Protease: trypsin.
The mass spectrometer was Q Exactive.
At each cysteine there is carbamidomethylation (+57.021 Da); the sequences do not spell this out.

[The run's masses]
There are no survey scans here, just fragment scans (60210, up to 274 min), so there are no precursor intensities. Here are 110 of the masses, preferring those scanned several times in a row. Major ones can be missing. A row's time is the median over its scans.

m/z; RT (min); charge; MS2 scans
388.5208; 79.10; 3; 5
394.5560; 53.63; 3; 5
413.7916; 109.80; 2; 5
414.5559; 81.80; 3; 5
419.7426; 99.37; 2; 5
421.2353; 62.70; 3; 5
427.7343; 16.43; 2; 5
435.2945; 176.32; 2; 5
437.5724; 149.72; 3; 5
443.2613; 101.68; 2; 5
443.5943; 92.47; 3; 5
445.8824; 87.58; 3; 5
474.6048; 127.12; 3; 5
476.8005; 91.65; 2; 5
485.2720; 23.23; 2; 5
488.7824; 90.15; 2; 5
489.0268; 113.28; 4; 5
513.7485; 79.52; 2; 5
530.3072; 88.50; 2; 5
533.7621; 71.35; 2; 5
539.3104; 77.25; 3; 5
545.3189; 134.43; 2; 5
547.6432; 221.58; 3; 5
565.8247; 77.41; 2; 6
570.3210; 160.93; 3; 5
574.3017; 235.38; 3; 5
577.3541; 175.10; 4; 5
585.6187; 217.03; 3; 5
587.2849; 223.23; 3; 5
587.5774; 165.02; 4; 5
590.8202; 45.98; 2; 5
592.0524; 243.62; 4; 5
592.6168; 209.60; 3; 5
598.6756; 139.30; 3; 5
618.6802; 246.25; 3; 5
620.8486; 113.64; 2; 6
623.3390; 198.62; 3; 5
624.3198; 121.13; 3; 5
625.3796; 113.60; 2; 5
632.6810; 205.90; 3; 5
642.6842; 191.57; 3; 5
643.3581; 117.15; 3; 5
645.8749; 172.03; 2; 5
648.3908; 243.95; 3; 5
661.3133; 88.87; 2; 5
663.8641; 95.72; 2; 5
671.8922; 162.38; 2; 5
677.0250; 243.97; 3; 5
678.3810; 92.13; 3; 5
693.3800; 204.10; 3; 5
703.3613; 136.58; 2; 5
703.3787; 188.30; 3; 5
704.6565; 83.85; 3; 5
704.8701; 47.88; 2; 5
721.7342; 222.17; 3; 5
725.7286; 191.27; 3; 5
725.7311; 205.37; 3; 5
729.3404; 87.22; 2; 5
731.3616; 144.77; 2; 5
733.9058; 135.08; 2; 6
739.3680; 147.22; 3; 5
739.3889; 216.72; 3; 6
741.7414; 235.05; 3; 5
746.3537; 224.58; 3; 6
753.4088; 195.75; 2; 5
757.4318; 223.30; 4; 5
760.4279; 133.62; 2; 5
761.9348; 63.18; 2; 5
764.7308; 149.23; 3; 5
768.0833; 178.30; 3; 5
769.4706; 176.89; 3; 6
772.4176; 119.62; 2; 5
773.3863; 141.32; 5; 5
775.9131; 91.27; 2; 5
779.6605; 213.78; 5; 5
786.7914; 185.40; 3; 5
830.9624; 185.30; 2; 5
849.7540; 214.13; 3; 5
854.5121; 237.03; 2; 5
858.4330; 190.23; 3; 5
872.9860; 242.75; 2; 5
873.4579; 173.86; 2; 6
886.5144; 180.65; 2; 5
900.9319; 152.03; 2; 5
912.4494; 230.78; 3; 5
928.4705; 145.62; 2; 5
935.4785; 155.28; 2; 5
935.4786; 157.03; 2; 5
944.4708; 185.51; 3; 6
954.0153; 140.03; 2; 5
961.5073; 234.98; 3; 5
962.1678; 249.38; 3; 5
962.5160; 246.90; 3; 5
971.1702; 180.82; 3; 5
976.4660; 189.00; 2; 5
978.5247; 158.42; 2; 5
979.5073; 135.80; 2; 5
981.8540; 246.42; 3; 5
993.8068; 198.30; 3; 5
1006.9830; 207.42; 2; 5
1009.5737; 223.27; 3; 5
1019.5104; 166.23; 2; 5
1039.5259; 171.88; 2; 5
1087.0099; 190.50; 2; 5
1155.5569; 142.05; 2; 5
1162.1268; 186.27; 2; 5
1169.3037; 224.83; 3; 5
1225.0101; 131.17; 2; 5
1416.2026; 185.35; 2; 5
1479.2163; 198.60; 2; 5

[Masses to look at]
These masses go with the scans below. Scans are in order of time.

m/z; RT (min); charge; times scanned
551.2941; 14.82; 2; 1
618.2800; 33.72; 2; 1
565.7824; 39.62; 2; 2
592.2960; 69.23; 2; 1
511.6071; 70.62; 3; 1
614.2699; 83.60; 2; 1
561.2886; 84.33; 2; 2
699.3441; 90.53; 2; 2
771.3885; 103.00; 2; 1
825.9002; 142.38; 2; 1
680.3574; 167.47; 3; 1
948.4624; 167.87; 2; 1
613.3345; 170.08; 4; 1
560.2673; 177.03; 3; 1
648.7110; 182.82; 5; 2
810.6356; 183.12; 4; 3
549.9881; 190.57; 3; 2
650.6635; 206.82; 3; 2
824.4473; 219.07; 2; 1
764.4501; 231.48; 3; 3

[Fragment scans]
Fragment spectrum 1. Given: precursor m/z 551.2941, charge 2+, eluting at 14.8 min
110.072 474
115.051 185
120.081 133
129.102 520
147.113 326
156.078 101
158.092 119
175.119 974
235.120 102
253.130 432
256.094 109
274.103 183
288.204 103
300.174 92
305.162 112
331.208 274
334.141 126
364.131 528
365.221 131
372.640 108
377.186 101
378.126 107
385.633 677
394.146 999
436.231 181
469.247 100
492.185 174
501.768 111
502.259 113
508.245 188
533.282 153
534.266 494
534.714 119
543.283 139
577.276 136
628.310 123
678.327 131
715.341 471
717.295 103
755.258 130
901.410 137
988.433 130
Matches: unknown

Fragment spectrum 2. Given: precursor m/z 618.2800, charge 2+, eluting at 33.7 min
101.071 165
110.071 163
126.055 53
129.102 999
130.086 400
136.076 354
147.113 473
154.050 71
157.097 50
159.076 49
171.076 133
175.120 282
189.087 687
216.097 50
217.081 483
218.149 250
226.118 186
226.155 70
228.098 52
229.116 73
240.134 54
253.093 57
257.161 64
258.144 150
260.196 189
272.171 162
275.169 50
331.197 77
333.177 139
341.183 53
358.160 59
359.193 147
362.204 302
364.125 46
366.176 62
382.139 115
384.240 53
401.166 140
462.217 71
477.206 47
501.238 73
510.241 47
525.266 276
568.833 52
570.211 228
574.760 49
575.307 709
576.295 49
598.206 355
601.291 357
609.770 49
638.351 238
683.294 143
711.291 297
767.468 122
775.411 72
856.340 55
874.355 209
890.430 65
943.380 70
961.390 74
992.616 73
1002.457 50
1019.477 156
Matches:
* SEEDHLYSQK, confident, 99%
Ions assigned:
101.071 165 immonium Q
110.071 163 immonium H
126.055 53 ?
129.102 999 y1-H2O
130.086 400 y1-NH3
136.076 354 immonium Y
147.113 473 y1
154.050 71 ?
157.097 50 ?
159.076 49 ?
171.076 133 ?
175.120 282 ?
189.087 687 a2
216.097 50 int(SQ)
217.081 483 b2
218.149 250 ?
226.118 186 ?
226.155 70 ?
228.098 52 ?
229.116 73 ?
240.134 54 ?
253.093 57 int(DH)
257.161 64 y2-H2O
258.144 150 y2-NH3
260.196 189 ?
272.171 162 ?
275.169 50 y2
331.197 77 ?
333.177 139 ?
341.183 53 ?
358.160 59 ?
359.193 147 ?
362.204 302 y3
364.125 46 ?
366.176 62 int(DHL)
382.139 115 ?
384.240 53 ?
401.166 140 ?
462.217 71 ?
477.206 47 ?
501.238 73 y8-H2O++
510.241 47 y8++
525.266 276 y4
568.833 52 ?
570.211 228 a5
574.760 49 y9++
575.307 709 ?
576.295 49 ?
598.206 355 b5
601.291 357 ?
609.770 49 p-NH3++
638.351 238 y5
683.294 143 a6
711.291 297 b6
767.468 122 ?
775.411 72 y6
856.340 55 b7-H2O
874.355 209 b7
890.430 65 y7
943.380 70 b8-H2O
961.390 74 b8
992.616 73 ?
1002.457 50 y8-NH3
1019.477 156 y8

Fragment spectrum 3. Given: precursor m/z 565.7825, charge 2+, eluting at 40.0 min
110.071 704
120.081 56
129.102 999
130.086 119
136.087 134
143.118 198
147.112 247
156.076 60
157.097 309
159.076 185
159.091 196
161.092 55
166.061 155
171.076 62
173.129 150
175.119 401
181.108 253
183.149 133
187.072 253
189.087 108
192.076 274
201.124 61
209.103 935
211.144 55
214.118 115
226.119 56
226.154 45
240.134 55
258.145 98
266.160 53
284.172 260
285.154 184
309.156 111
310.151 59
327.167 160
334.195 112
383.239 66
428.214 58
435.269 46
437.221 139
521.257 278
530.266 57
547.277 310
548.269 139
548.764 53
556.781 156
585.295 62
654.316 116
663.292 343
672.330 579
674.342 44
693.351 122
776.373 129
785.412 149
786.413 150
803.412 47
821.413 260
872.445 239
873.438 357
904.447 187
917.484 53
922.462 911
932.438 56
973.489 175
Matches:
* AHTQEEFIR, confident, 99%
Ions assigned:
110.071 704 immonium H
120.081 56 immonium F
129.102 999 ?
130.086 119 ?
136.087 134 ?
143.118 198 ?
147.112 247 ?
156.076 60 ?
157.097 309 ?
159.076 185 ?
159.091 196 ?
161.092 55 ?
166.061 155 ?
171.076 62 ?
173.129 150 ?
175.119 401 y1
181.108 253 a2
183.149 133 ?
187.072 253 ?
189.087 108 ?
192.076 274 ?
201.124 61 ?
209.103 935 b2
211.144 55 ?
214.118 115 ?
226.119 56 ?
226.154 45 ?
240.134 55 ?
258.145 98 ?
266.160 53 ?
284.172 260 ?
285.154 184 ?
309.156 111 ?
310.151 59 b3
327.167 160 ?
334.195 112 ?
383.239 66 ?
428.214 58 ?
435.269 46 y3
437.221 139 ?
521.257 278 y8-H2O++
530.266 57 y8++
547.277 310 ?
548.269 139 ?
548.764 53 ?
556.781 156 p-H2O++
585.295 62 ?
654.316 116 ?
663.292 343 ?
672.330 579 ?
674.342 44 ?
693.351 122 y5
776.373 129 ?
785.412 149 ?
786.413 150 ?
803.412 47 ?
821.413 260 y6
872.445 239 ?
873.438 357 ?
904.447 187 y7-H2O
917.484 53 ?
922.462 911 y7
932.438 56 ?
973.489 175 ?

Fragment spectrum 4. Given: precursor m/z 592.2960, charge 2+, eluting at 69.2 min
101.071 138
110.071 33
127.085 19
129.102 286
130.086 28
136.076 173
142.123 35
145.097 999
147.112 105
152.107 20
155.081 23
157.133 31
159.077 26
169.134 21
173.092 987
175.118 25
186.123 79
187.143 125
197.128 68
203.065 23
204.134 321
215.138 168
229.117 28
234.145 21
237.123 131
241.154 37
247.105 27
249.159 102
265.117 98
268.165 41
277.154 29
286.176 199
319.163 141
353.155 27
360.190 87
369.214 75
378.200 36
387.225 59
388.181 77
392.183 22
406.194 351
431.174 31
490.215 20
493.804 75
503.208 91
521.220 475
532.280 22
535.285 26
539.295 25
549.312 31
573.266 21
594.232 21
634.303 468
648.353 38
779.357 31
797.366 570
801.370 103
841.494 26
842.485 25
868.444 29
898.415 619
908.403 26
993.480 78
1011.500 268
Matches:
* TALTYIDSDGK, likely, 70%
* TAITYIDSDGK, unlikely, 30%
These differ only by I and L, which have the same mass.
Ions assigned, assuming the first:
101.071 138 ?
110.071 33 ?
127.085 19 ?
129.102 286 y1-H2O
130.086 28 y1-NH3
136.076 173 immonium Y
142.123 35 ?
145.097 999 a2
147.112 105 y1
152.107 20 ?
155.081 23 b2-H2O
157.133 31 ?
159.077 26 ?
169.134 21 ?
173.092 987 b2
175.118 25 ?
186.123 79 y2-H2O
187.143 125 int(LT-CO)
197.128 68 int(LT-H2O)
203.065 23 int(DS)
204.134 321 y2
215.138 168 int(LT)
229.117 28 int(ID)
234.145 21 ?
237.123 131 int(TY-CO)
241.154 37 ?
247.105 27 int(TY-H2O)
249.159 102 int(YI-CO)
265.117 98 int(TY)
268.165 41 b3-H2O
277.154 29 int(YI)
286.176 199 b3
319.163 141 y3
353.155 27 ?
360.190 87 int(LTY-H2O)
369.214 75 b4-H2O
378.200 36 int(LTY)
387.225 59 b4
388.181 77 y4-H2O
392.183 22 int(YID)
406.194 351 y4
431.174 31 int(IDSD)
490.215 20 ?
493.804 75 ?
503.208 91 y5-H2O
521.220 475 y5
532.280 22 b5-H2O
535.285 26 ?
539.295 25 ?
549.312 31 ?
573.266 21 ?
594.232 21 ?
634.303 468 y6
648.353 38 ?
779.357 31 y7-H2O
797.366 570 y7
801.370 103 ?
841.494 26 ?
842.485 25 ?
868.444 29 ?
898.415 619 y8
908.403 26 ?
993.480 78 y9-H2O
1011.500 268 y9

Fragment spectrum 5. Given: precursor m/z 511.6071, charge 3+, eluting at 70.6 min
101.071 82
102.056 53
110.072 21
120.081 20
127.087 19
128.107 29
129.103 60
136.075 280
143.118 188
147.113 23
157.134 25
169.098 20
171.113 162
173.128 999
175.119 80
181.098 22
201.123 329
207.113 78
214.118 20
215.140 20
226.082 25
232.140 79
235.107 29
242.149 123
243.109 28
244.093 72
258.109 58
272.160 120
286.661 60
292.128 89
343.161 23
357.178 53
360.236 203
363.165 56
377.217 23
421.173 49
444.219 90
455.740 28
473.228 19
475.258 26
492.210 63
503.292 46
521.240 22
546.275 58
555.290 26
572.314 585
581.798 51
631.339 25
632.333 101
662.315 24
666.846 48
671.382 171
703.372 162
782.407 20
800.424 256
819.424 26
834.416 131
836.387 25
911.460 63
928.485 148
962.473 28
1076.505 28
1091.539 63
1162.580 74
Matches:
* SLAVAYQEVPDGRK, confident, 99%
Ions assigned:
101.071 82 immonium Q
102.056 53 immonium E
110.072 21 ?
120.081 20 ?
127.087 19 ?
128.107 29 ?
129.103 60 y1-H2O
136.075 280 immonium Y
143.118 188 int(AV-CO)
147.113 23 y1
157.134 25 ?
169.098 20 ?
171.113 162 int(AV)
173.128 999 a2
175.119 80 ?
181.098 22 ?
201.123 329 b2
207.113 78 int(AY-CO)
214.118 20 ?
215.140 20 ?
226.082 25 ?
232.140 79 ?
235.107 29 int(AY)
242.149 123 int(AVA)
243.109 28 ?
244.093 72 ?
258.109 58 int(QE)
272.160 120 b3
286.661 60 y5++
292.128 89 int(YQ)
343.161 23 ?
357.178 53 int(QEV)
360.236 203 y3
363.165 56 int(AYQ)
377.217 23 ?
421.173 49 int(YQE)
444.219 90 ?
455.740 28 y8-H2O++
473.228 19 ?
475.258 26 y4
492.210 63 int(AYQE)
503.292 46 ?
521.240 22 ?
546.275 58 y9++
555.290 26 y5-NH3
572.314 585 y5
581.798 51 y10++
631.339 25 y11++
632.333 101 ?
662.315 24 ?
666.846 48 y12++
671.382 171 y6
703.372 162 ?
782.407 20 y7-H2O
800.424 256 y7
819.424 26 ?
834.416 131 ?
836.387 25 ?
911.460 63 y8-NH3
928.485 148 y8
962.473 28 ?
1076.505 28 ?
1091.539 63 y9
1162.580 74 y10

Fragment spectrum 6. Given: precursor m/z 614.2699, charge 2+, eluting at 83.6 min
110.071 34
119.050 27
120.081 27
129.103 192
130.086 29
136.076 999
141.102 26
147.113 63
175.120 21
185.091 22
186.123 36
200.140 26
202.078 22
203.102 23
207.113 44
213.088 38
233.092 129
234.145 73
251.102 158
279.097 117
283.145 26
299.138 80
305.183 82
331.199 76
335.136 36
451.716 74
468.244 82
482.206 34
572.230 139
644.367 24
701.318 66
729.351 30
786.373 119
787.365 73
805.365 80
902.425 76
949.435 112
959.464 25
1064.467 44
Matches:
* YDYGNFYASK, confident, 99%
Ions assigned:
110.071 34 ?
119.050 27 ?
120.081 27 immonium F
129.103 192 y1-H2O
130.086 29 y1-NH3
136.076 999 immonium Y
141.102 26 ?
147.113 63 y1
175.120 21 ?
185.091 22 ?
186.123 36 ?
200.140 26 ?
202.078 22 ?
203.102 23 ?
207.113 44 ?
213.088 38 ?
233.092 129 ?
234.145 73 y2
251.102 158 a2
279.097 117 b2
283.145 26 ?
299.138 80 ?
305.183 82 y3
331.199 76 ?
335.136 36 int(YGN)
451.716 74 ?
468.244 82 y4
482.206 34 int(YGNF)
572.230 139 ?
644.367 24 ?
701.318 66 ?
729.351 30 y6
786.373 119 y7
787.365 73 ?
805.365 80 ?
902.425 76 ?
949.435 112 y8
959.464 25 ?
1064.467 44 y9

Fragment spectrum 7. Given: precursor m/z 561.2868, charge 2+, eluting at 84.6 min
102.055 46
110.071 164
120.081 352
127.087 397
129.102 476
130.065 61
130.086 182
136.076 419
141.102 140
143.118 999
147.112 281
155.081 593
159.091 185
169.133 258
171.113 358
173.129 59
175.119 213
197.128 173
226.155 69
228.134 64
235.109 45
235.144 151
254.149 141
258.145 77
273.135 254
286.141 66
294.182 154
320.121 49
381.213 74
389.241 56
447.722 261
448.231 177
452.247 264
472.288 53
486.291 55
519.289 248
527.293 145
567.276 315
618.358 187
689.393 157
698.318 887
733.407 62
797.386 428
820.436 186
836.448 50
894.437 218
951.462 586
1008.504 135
Matches:
* AVGPVMDASFK, confident, 99%
Ions assigned:
102.055 46 ?
110.071 164 ?
120.081 352 immonium F
127.087 397 int(GP-CO)
129.102 476 y1-H2O
130.065 61 ?
130.086 182 y1-NH3
136.076 419 ?
141.102 140 ?
143.118 999 a2
147.112 281 y1
155.081 593 int(GP)
159.091 185 ?
169.133 258 int(PV-CO)
171.113 358 b2
173.129 59 ?
175.119 213 ?
197.128 173 int(PV)
226.155 69 ?
228.134 64 b3
235.109 45 int(SF)
235.144 151 ?
254.149 141 int(VGP)
258.145 77 ?
273.135 254 ?
286.141 66 ?
294.182 154 y2
320.121 49 ?
381.213 74 y3
389.241 56 ?
447.722 261 y8++
448.231 177 ?
452.247 264 y4
472.288 53 ?
486.291 55 ?
519.289 248 ?
527.293 145 ?
567.276 315 y5
618.358 187 ?
689.393 157 ?
698.318 887 y6
733.407 62 ?
797.386 428 y7
820.436 186 ?
836.448 50 ?
894.437 218 y8
951.462 586 y9
1008.504 135 ?

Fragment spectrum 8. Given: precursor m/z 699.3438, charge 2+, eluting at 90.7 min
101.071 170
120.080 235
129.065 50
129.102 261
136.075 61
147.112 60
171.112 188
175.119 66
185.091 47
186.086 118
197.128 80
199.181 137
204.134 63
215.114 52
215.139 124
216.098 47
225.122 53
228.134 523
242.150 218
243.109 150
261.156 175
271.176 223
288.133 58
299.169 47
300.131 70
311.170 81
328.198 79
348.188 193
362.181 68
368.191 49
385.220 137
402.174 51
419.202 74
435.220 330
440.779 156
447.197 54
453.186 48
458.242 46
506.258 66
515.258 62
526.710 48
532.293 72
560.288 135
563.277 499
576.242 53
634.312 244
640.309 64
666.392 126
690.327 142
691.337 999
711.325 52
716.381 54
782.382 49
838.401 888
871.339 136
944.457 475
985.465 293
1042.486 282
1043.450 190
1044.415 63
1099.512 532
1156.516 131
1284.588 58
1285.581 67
Matches:
* LGGAGGFFGAGASSGGK, confident, 99%
Ions assigned:
101.071 170 int(GA-CO)
120.080 235 immonium F
129.065 50 int(GA)
129.102 261 y1-H2O
136.075 61 ?
147.112 60 y1
171.112 188 b2
175.119 66 ?
185.091 47 ?
186.086 118 int(GGA)
197.128 80 ?
199.181 137 ?
204.134 63 y2
215.114 52 ?
215.139 124 ?
216.098 47 int(GAS)
225.122 53 ?
228.134 523 b3
242.150 218 ?
243.109 150 int(GGAG)
261.156 175 y3
271.176 223 a4
288.133 58 ?
299.169 47 b4
300.131 70 ?
311.170 81 ?
328.198 79 ?
348.188 193 y4
362.181 68 ?
368.191 49 ?
385.220 137 ?
402.174 51 ?
419.202 74 ?
435.220 330 y5
440.779 156 ?
447.197 54 ?
453.186 48 ?
458.242 46 ?
506.258 66 y6
515.258 62 ?
526.710 48 ?
532.293 72 ?
560.288 135 b7
563.277 499 y7
576.242 53 ?
634.312 244 y8
640.309 64 ?
666.392 126 ?
690.327 142 p-H2O++
691.337 999 y9
711.325 52 ?
716.381 54 ?
782.382 49 ?
838.401 888 y10
871.339 136 ?
944.457 475 ?
985.465 293 y11
1042.486 282 y12
1043.450 190 ?
1044.415 63 ?
1099.512 532 y13
1156.516 131 ?
1284.588 58 y16
1285.581 67 y16 13C

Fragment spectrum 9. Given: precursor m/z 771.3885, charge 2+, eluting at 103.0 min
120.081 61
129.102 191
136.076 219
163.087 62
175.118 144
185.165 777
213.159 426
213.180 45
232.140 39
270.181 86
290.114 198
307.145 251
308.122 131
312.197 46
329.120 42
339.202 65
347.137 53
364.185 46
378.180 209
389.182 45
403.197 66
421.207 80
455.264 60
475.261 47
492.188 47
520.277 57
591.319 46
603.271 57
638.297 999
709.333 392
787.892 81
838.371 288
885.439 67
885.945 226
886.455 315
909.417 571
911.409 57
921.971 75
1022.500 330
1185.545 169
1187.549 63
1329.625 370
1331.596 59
Matches:
* IVGSYLAEAPYACK, confident, 99%
Ions assigned:
120.081 61 ?
129.102 191 y1-H2O
136.076 219 immonium Y
163.087 62 ?
175.118 144 ?
185.165 777 a2
213.159 426 b2
213.180 45 ?
232.140 39 ?
270.181 86 b3
290.114 198 y2-NH3
307.145 251 y2
308.122 131 int(GSY)
312.197 46 ?
329.120 42 ?
339.202 65 b4-H2O
347.137 53 ?
364.185 46 int(SYL)
378.180 209 y3
389.182 45 ?
403.197 66 int(APYA)
421.207 80 int(GSYL)
455.264 60 ?
475.261 47 ?
492.188 47 int(PYAC)
520.277 57 b5
591.319 46 ?
603.271 57 ?
638.297 999 y5
709.333 392 y6
787.892 81 ?
838.371 288 y7
885.439 67 ?
885.945 226 ?
886.455 315 b9-H2O
909.417 571 y8
911.409 57 ?
921.971 75 ?
1022.500 330 y9
1185.545 169 y10
1187.549 63 ?
1329.625 370 y12
1331.596 59 ?

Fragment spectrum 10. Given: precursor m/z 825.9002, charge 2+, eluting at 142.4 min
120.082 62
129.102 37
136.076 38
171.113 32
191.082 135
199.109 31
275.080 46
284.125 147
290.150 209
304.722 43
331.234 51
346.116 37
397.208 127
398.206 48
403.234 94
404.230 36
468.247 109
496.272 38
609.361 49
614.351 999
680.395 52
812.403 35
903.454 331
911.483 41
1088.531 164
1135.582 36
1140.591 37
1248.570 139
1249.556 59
Matches:
* [+43.0058]-FVLCGGAPLSSDTQR, possible, 40%
* something unlisted, possible, 60%
Ions assigned:
120.082 62 immonium F
129.102 37 ?
136.076 38 ?
171.113 32 ?
191.082 135 b1
199.109 31 ?
275.080 46 int(CGG)
284.125 147 ?
290.150 209 b2
304.722 43 ?
331.234 51 ?
346.116 37 int(CGGA)
397.208 127 ?
398.206 48 ?
403.234 94 b3
404.230 36 y3
468.247 109 ?
496.272 38 ?
609.361 49 ?
614.351 999 ?
680.395 52 ?
812.403 35 ?
903.454 331 y8
911.483 41 ?
1088.531 164 y11
1135.582 36 ?
1140.591 37 ?
1248.570 139 y12
1249.556 59 ?

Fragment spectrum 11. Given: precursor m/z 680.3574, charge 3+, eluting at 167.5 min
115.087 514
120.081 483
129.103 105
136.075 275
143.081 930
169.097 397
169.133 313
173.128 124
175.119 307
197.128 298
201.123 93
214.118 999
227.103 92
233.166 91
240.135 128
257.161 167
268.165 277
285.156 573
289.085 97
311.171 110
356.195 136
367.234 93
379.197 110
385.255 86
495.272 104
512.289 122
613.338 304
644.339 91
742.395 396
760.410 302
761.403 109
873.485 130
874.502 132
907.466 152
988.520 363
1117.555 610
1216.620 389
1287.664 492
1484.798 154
Matches:
* AAAAAADVIFLM[+15.9949]VGFPSDVR selected as M+2, possible, 40%
* something unlisted, possible, 60%
Ions assigned:
115.087 514 a2
120.081 483 immonium F
129.103 105 ?
136.075 275 ?
143.081 930 b2
169.097 397 ?
169.133 313 ?
173.128 124 ?
175.119 307 y1
197.128 298 ?
201.123 93 ?
214.118 999 b3
227.103 92 ?
233.166 91 ?
240.135 128 ?
257.161 167 y2-NH3
268.165 277 ?
285.156 573 b4
289.085 97 ?
311.171 110 ?
356.195 136 b5
367.234 93 ?
379.197 110 ?
385.255 86 ?
495.272 104 ?
512.289 122 ?
613.338 304 ?
644.339 91 ?
742.395 396 ?
760.410 302 ?
761.403 109 ?
873.485 130 ?
874.502 132 ?
907.466 152 ?
988.520 363 ?
1117.555 610 ?
1216.620 389 ?
1287.664 492 ?
1484.798 154 ?

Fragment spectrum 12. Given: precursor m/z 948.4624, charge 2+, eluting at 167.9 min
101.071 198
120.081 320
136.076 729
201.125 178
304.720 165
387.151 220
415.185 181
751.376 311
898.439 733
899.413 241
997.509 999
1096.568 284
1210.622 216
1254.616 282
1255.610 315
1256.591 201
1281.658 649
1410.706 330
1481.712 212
Matches:
* VEDAAEANVVFSSLMGTR, probable, 90%
Ions assigned:
101.071 198 ?
120.081 320 immonium F
136.076 729 ?
201.125 178 a2
304.720 165 ?
387.151 220 int(EDAA)
415.185 181 b4
751.376 311 y7
898.439 733 y8
899.413 241 b9
997.509 999 y9
1096.568 284 y10
1210.622 216 y11
1254.616 282 ?
1255.610 315 ?
1256.591 201 ?
1281.658 649 y12
1410.706 330 y13
1481.712 212 ?

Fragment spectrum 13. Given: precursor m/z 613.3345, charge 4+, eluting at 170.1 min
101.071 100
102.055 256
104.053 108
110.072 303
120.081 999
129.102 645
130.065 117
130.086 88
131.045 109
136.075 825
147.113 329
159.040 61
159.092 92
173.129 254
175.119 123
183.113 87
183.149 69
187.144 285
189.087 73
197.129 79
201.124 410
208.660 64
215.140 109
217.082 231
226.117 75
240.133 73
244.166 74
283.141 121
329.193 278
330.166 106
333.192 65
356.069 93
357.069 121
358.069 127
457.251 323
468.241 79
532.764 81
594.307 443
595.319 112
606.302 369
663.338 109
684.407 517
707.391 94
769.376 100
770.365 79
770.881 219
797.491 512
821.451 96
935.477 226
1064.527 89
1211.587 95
Matches:
* KQLVSAGILSELFENNIHQGPR, confident, 99%
Ions assigned:
101.071 100 immonium Q
102.055 256 immonium E
104.053 108 ?
110.072 303 immonium H
120.081 999 b2-H2O++
129.102 645 ?
130.065 117 ?
130.086 88 ?
131.045 109 ?
136.075 825 ?
147.113 329 ?
159.040 61 ?
159.092 92 ?
173.129 254 int(LS-CO)
175.119 123 y1
183.113 87 int(LS-H2O)
183.149 69 ?
187.144 285 ?
189.087 73 int(SE-CO)
197.129 79 ?
201.124 410 int(LS)
208.660 64 ?
215.140 109 ?
217.082 231 int(SE)
226.117 75 ?
240.133 73 b2-NH3
244.166 74 ?
283.141 121 int(QGP)
329.193 278 y3
330.166 106 int(LSE)
333.192 65 ?
356.069 93 ?
357.069 121 ?
358.069 127 ?
457.251 323 y4
468.241 79 y8++
532.764 81 y9++
594.307 443 y5
595.319 112 ?
606.302 369 y10++
663.338 109 ?
684.407 517 b7
707.391 94 y6
769.376 100 ?
770.365 79 ?
770.881 219 y13++
797.491 512 b8
821.451 96 y7
935.477 226 y8
1064.527 89 y9
1211.587 95 y10

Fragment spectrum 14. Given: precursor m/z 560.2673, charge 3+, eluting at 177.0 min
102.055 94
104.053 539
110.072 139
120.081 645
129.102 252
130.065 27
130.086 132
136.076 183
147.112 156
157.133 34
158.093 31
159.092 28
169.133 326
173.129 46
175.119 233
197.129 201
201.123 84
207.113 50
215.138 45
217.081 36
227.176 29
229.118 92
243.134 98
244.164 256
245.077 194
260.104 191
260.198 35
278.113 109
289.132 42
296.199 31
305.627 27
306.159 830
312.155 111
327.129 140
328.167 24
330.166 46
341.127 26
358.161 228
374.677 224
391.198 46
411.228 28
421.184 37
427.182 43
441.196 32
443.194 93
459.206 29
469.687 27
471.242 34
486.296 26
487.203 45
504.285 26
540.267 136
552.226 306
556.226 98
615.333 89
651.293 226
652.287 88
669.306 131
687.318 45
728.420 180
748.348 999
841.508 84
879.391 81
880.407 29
Matches: unknown

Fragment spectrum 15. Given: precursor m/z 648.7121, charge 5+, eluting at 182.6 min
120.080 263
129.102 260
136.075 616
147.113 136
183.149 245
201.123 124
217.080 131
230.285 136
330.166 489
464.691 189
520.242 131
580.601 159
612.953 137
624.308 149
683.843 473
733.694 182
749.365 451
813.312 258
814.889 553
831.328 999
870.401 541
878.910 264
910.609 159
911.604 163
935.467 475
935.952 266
Matches:
* ENAHTDYPITDLLQMMGHASRPLQDNSGK, probable, 90%
Ions assigned:
120.080 263 ?
129.102 260 y1-H2O
136.075 616 immonium Y
147.113 136 y1
183.149 245 ?
201.123 124 ?
217.080 131 int(TD)
230.285 136 ?
330.166 489 int(ITD)
464.691 189 b8++
520.242 131 y5
580.601 159 ?
612.953 137 ?
624.308 149 ?
683.843 473 y13++
733.694 182 y20+++
749.365 451 y14++
813.312 258 b7-H2O
814.889 553 y15++
831.328 999 b7
870.401 541 y16-NH3++
878.910 264 y16++
910.609 159 ?
911.604 163 ?
935.467 475 y17++
935.952 266 ?

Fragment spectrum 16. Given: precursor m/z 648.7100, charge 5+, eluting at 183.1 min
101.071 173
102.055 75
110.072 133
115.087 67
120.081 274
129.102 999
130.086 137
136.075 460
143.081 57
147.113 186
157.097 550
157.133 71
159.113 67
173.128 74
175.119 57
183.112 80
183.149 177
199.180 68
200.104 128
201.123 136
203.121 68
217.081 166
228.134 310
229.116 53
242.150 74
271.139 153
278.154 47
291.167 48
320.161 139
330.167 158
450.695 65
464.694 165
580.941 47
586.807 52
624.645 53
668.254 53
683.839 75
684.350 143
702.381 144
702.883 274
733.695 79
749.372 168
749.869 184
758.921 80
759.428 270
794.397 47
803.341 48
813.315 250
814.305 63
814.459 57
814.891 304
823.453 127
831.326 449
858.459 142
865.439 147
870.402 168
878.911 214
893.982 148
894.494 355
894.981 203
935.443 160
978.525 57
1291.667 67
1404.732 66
The same precursor as scan 15 and at about the same time. Shared peaks include scan 15's b7, b8++, y1, y13++, y14++, y15++, y16++ and y20+++.
Matches:
* ENAHTDYPITDLLQMMGHASRPLQDNSGK, probable, 90%
Ions assigned:
101.071 173 immonium Q
102.055 75 a1
110.072 133 immonium H
115.087 67 ?
120.081 274 ?
129.102 999 y1-H2O
130.086 137 y1-NH3
136.075 460 immonium Y
143.081 57 ?
147.113 186 y1
157.097 550 ?
157.133 71 ?
159.113 67 ?
173.128 74 ?
175.119 57 ?
183.112 80 ?
183.149 177 ?
199.180 68 ?
200.104 128 ?
201.123 136 ?
203.121 68 ?
217.081 166 ?
228.134 310 ?
229.116 53 ?
242.150 74 ?
271.139 153 ?
278.154 47 ?
291.167 48 y3
320.161 139 ?
330.167 158 int(ITD)
450.695 65 ?
464.694 165 b8++
580.941 47 ?
586.807 52 y11++
624.645 53 ?
668.254 53 b6
683.839 75 y13++
684.350 143 ?
702.381 144 ?
702.883 274 ?
733.695 79 y20+++
749.372 168 y14++
749.869 184 y14++ 13C
758.921 80 ?
759.428 270 ?
794.397 47 ?
803.341 48 ?
813.315 250 b7-H2O
814.305 63 b7-NH3
814.459 57 ?
814.891 304 y15++
823.453 127 ?
831.326 449 b7
858.459 142 ?
865.439 147 ?
870.402 168 y16-NH3++
878.911 214 y16++
893.982 148 ?
894.494 355 ?
894.981 203 ?
935.443 160 y17++
978.525 57 ?
1291.667 67 y12-H2O
1404.732 66 ?

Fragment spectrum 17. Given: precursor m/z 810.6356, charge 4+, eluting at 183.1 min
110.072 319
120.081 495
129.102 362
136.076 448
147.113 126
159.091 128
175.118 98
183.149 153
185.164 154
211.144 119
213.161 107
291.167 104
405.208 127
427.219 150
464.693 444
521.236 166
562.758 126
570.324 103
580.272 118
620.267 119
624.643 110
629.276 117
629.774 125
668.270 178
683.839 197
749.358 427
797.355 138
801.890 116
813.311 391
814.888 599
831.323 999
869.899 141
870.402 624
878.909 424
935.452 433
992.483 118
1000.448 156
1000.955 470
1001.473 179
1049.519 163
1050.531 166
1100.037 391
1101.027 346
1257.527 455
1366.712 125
Same neutral mass as scan 16, in a different charge state and at about the same time. Shared peaks include scan 16's b8++, y1, y3, y13++, y14++, y15++, y16++ and y17++.
Matches:
* ENAHTDYPITDLLQMMGHASRPLQDNSGK, confident, 99%
Ions assigned:
110.072 319 immonium H
120.081 495 ?
129.102 362 y1-H2O
136.076 448 immonium Y
147.113 126 y1
159.091 128 ?
175.118 98 ?
183.149 153 int(PI-CO)
185.164 154 ?
211.144 119 int(PI)
213.161 107 ?
291.167 104 y3
405.208 127 y4
427.219 150 int(PITD)
464.693 444 b8++
521.236 166 b9++
562.758 126 b10-H2O++
570.324 103 ?
580.272 118 ?
620.267 119 b11-H2O++
624.643 110 ?
629.276 117 b11++
629.774 125 b11++ 13C
668.270 178 b6
683.839 197 y13++
749.358 427 y14++
797.355 138 ?
801.890 116 ?
813.311 391 b7-H2O
814.888 599 y15++
831.323 999 b7
869.899 141 y16-H2O++
870.402 624 y16-NH3++
878.909 424 y16++
935.452 433 y17++
992.483 118 ?
1000.448 156 ?
1000.955 470 ?
1001.473 179 ?
1049.519 163 y19++
1050.531 166 ?
1100.037 391 y20++
1101.027 346 ?
1257.527 455 b11
1366.712 125 ?

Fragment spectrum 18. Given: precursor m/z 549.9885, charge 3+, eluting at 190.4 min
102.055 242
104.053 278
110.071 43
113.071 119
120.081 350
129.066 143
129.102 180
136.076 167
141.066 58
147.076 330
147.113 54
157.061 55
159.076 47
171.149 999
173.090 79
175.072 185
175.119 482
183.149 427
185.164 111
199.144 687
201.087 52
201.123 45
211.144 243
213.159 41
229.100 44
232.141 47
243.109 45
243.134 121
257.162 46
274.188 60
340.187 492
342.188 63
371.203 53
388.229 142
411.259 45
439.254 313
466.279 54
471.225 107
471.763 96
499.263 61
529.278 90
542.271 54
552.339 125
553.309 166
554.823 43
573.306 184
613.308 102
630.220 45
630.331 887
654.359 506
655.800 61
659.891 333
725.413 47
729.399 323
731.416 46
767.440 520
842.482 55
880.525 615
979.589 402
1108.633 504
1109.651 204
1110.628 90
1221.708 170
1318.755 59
Matches:
* VVMPLEVLLTSYKR, confident, 99%
Ions assigned:
102.055 242 immonium E
104.053 278 immonium M
110.071 43 ?
113.071 119 ?
120.081 350 ?
129.066 143 ?
129.102 180 ?
136.076 167 immonium Y
141.066 58 ?
147.076 330 ?
147.113 54 ?
157.061 55 ?
159.076 47 ?
171.149 999 a2
173.090 79 ?
175.072 185 ?
175.119 482 y1
183.149 427 int(PL-CO)
185.164 111 int(VL-CO)
199.144 687 b2
201.087 52 ?
201.123 45 ?
211.144 243 int(PL)
213.159 41 int(VL)
229.100 44 int(MP)
232.141 47 ?
243.109 45 ?
243.134 121 int(LE)
257.162 46 ?
274.188 60 ?
340.187 492 int(PLE)
342.188 63 int(MPL)
371.203 53 ?
388.229 142 ?
411.259 45 ?
439.254 313 int(PLEV)
466.279 54 y3
471.225 107 int(MPLE)
471.763 96 ?
499.263 61 ?
529.278 90 ?
542.271 54 ?
552.339 125 int(PLEVL)
553.309 166 y4
554.823 43 y9++
573.306 184 ?
613.308 102 ?
630.220 45 ?
630.331 887 ?
654.359 506 y5
655.800 61 ?
659.891 333 y11++
725.413 47 y12++
729.399 323 ?
731.416 46 ?
767.440 520 y6
842.482 55 ?
880.525 615 y7
979.589 402 y8
1108.633 504 y9
1109.651 204 ?
1110.628 90 ?
1221.708 170 y10
1318.755 59 y11

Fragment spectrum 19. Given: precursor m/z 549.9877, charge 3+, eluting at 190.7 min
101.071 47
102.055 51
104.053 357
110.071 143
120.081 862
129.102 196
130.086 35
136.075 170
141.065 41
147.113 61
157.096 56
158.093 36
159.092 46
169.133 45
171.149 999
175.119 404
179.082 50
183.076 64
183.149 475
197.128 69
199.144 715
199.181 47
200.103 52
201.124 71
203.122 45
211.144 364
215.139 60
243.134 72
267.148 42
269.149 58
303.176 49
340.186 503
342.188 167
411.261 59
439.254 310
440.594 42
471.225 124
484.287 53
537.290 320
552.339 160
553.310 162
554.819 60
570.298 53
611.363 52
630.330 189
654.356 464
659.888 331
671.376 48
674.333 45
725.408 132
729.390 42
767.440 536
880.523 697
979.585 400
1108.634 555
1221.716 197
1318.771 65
Same precursor as scan 18 and at about the same time. The peaks in common include scan 18's y7, y8, y9, y9++, y10, y11, y11++ and y12++.
Matches:
* VVMPLEVLLTSYKR, confident, 99%
Ions assigned:
101.071 47 ?
102.055 51 immonium E
104.053 357 immonium M
110.071 143 ?
120.081 862 ?
129.102 196 ?
130.086 35 ?
136.075 170 immonium Y
141.065 41 ?
147.113 61 ?
157.096 56 ?
158.093 36 y1-NH3
159.092 46 ?
169.133 45 ?
171.149 999 a2
175.119 404 y1
179.082 50 ?
183.076 64 ?
183.149 475 int(PL-CO)
197.128 69 int(LT-H2O)
199.144 715 b2
199.181 47 ?
200.103 52 ?
201.124 71 ?
203.122 45 ?
211.144 364 int(PL)
215.139 60 int(LT)
243.134 72 int(LE)
267.148 42 ?
269.149 58 ?
303.176 49 ?
340.186 503 int(PLE)
342.188 167 ?
411.261 59 ?
439.254 310 int(PLEV)
440.594 42 ?
471.225 124 int(MPLE)
484.287 53 ?
537.290 320 ?
552.339 160 int(PLEVL)
553.310 162 y4
554.819 60 y9++
570.298 53 ?
611.363 52 y10++
630.330 189 ?
654.356 464 y5
659.888 331 y11++
671.376 48 ?
674.333 45 ?
725.408 132 y12++
729.390 42 ?
767.440 536 y6
880.523 697 y7
979.585 400 y8
1108.634 555 y9
1221.716 197 y10
1318.771 65 y11

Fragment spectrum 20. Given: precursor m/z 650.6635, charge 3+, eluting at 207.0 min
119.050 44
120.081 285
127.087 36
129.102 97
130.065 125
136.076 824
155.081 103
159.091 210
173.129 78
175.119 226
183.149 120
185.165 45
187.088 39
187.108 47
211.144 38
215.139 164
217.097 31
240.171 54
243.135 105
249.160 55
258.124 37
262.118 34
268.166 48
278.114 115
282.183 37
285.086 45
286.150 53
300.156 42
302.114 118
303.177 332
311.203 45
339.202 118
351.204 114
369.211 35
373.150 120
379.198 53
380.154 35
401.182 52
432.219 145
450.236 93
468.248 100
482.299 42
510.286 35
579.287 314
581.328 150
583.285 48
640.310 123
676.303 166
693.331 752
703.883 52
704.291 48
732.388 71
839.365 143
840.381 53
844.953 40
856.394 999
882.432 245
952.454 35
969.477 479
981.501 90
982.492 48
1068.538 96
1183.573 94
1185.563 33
Matches:
* LEGPIAWDVLYNFEQR, confident, 99%
Ions assigned:
119.050 44 ?
120.081 285 immonium F
127.087 36 int(GP-CO)
129.102 97 ?
130.065 125 ?
136.076 824 immonium Y
155.081 103 int(GP)
159.091 210 immonium W
173.129 78 ?
175.119 226 y1
183.149 120 int(PI-CO)
185.165 45 ?
187.088 39 ?
187.108 47 ?
211.144 38 int(PI)
215.139 164 a2
217.097 31 ?
240.171 54 ?
243.135 105 b2
249.160 55 ?
258.124 37 int(AW)
262.118 34 int(NF)
268.166 48 int(GPI)
278.114 115 int(YN)
282.183 37 int(PIA)
285.086 45 ?
286.150 53 y2-NH3
300.156 42 b3
302.114 118 int(WD)
303.177 332 y2
311.203 45 ?
339.202 118 int(GPIA)
351.204 114 ?
369.211 35 ?
373.150 120 int(AWD)
379.198 53 b4-H2O
380.154 35 ?
401.182 52 int(WDV)
432.219 145 y3
450.236 93 ?
468.248 100 ?
482.299 42 a5
510.286 35 b5
579.287 314 y4
581.328 150 b6
583.285 48 y9-H2O++
640.310 123 ?
676.303 166 y5-NH3
693.331 752 y5
703.883 52 ?
704.291 48 ?
732.388 71 ?
839.365 143 y6-NH3
840.381 53 ?
844.953 40 ?
856.394 999 y6
882.432 245 b8
952.454 35 y7-NH3
969.477 479 y7
981.501 90 b9
982.492 48 ?
1068.538 96 y8
1183.573 94 y9
1185.563 33 ?

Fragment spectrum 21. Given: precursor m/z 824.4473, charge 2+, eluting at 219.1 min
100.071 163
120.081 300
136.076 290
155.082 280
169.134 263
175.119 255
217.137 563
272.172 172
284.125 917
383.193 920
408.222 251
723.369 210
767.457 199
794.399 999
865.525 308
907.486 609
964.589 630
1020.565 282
Matches: no confident match

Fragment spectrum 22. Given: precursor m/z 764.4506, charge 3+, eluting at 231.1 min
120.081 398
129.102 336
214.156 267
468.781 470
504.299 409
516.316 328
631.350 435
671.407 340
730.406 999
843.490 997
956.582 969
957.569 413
Matches:
* QIINSGPIIASQLLLVDEVIR, probable, 90%
Ions assigned:
120.081 398 ?
129.102 336 ?
214.156 267 a2
468.781 470 ?
504.299 409 ?
516.316 328 y4
631.350 435 y5
671.407 340 ?
730.406 999 y6
843.490 997 y7
956.582 969 y8
957.569 413 ?

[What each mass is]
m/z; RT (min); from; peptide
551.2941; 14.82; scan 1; unlabelled
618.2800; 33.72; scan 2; SEEDHLYSQK
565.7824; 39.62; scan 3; AHTQEEFIR
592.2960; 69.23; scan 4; TALTYIDSDGK (I or L uncertain)
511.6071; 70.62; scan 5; SLAVAYQEVPDGRK
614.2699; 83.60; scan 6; YDYGNFYASK
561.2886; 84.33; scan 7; AVGPVMDASFK
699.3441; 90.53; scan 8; LGGAGGFFGAGASSGGK
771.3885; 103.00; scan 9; IVGSYLAEAPYACK
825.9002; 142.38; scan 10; [+43.0058]-FVLCGGAPLSSDTQR (only a guess)
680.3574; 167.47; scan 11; AAAAAADVIFLM[+15.9949]VGFPSDVR selected as M+2 (only a guess)
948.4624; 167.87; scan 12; VEDAAEANVVFSSLMGTR
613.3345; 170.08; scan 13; KQLVSAGILSELFENNIHQGPR
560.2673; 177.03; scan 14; unlabelled
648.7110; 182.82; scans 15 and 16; ENAHTDYPITDLLQMMGHASRPLQDNSGK
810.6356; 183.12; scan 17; ENAHTDYPITDLLQMMGHASRPLQDNSGK
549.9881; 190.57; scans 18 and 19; VVMPLEVLLTSYKR
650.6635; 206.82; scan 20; LEGPIAWDVLYNFEQR
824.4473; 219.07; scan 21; unlabelled
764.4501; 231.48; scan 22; QIINSGPIIASQLLLVDEVIR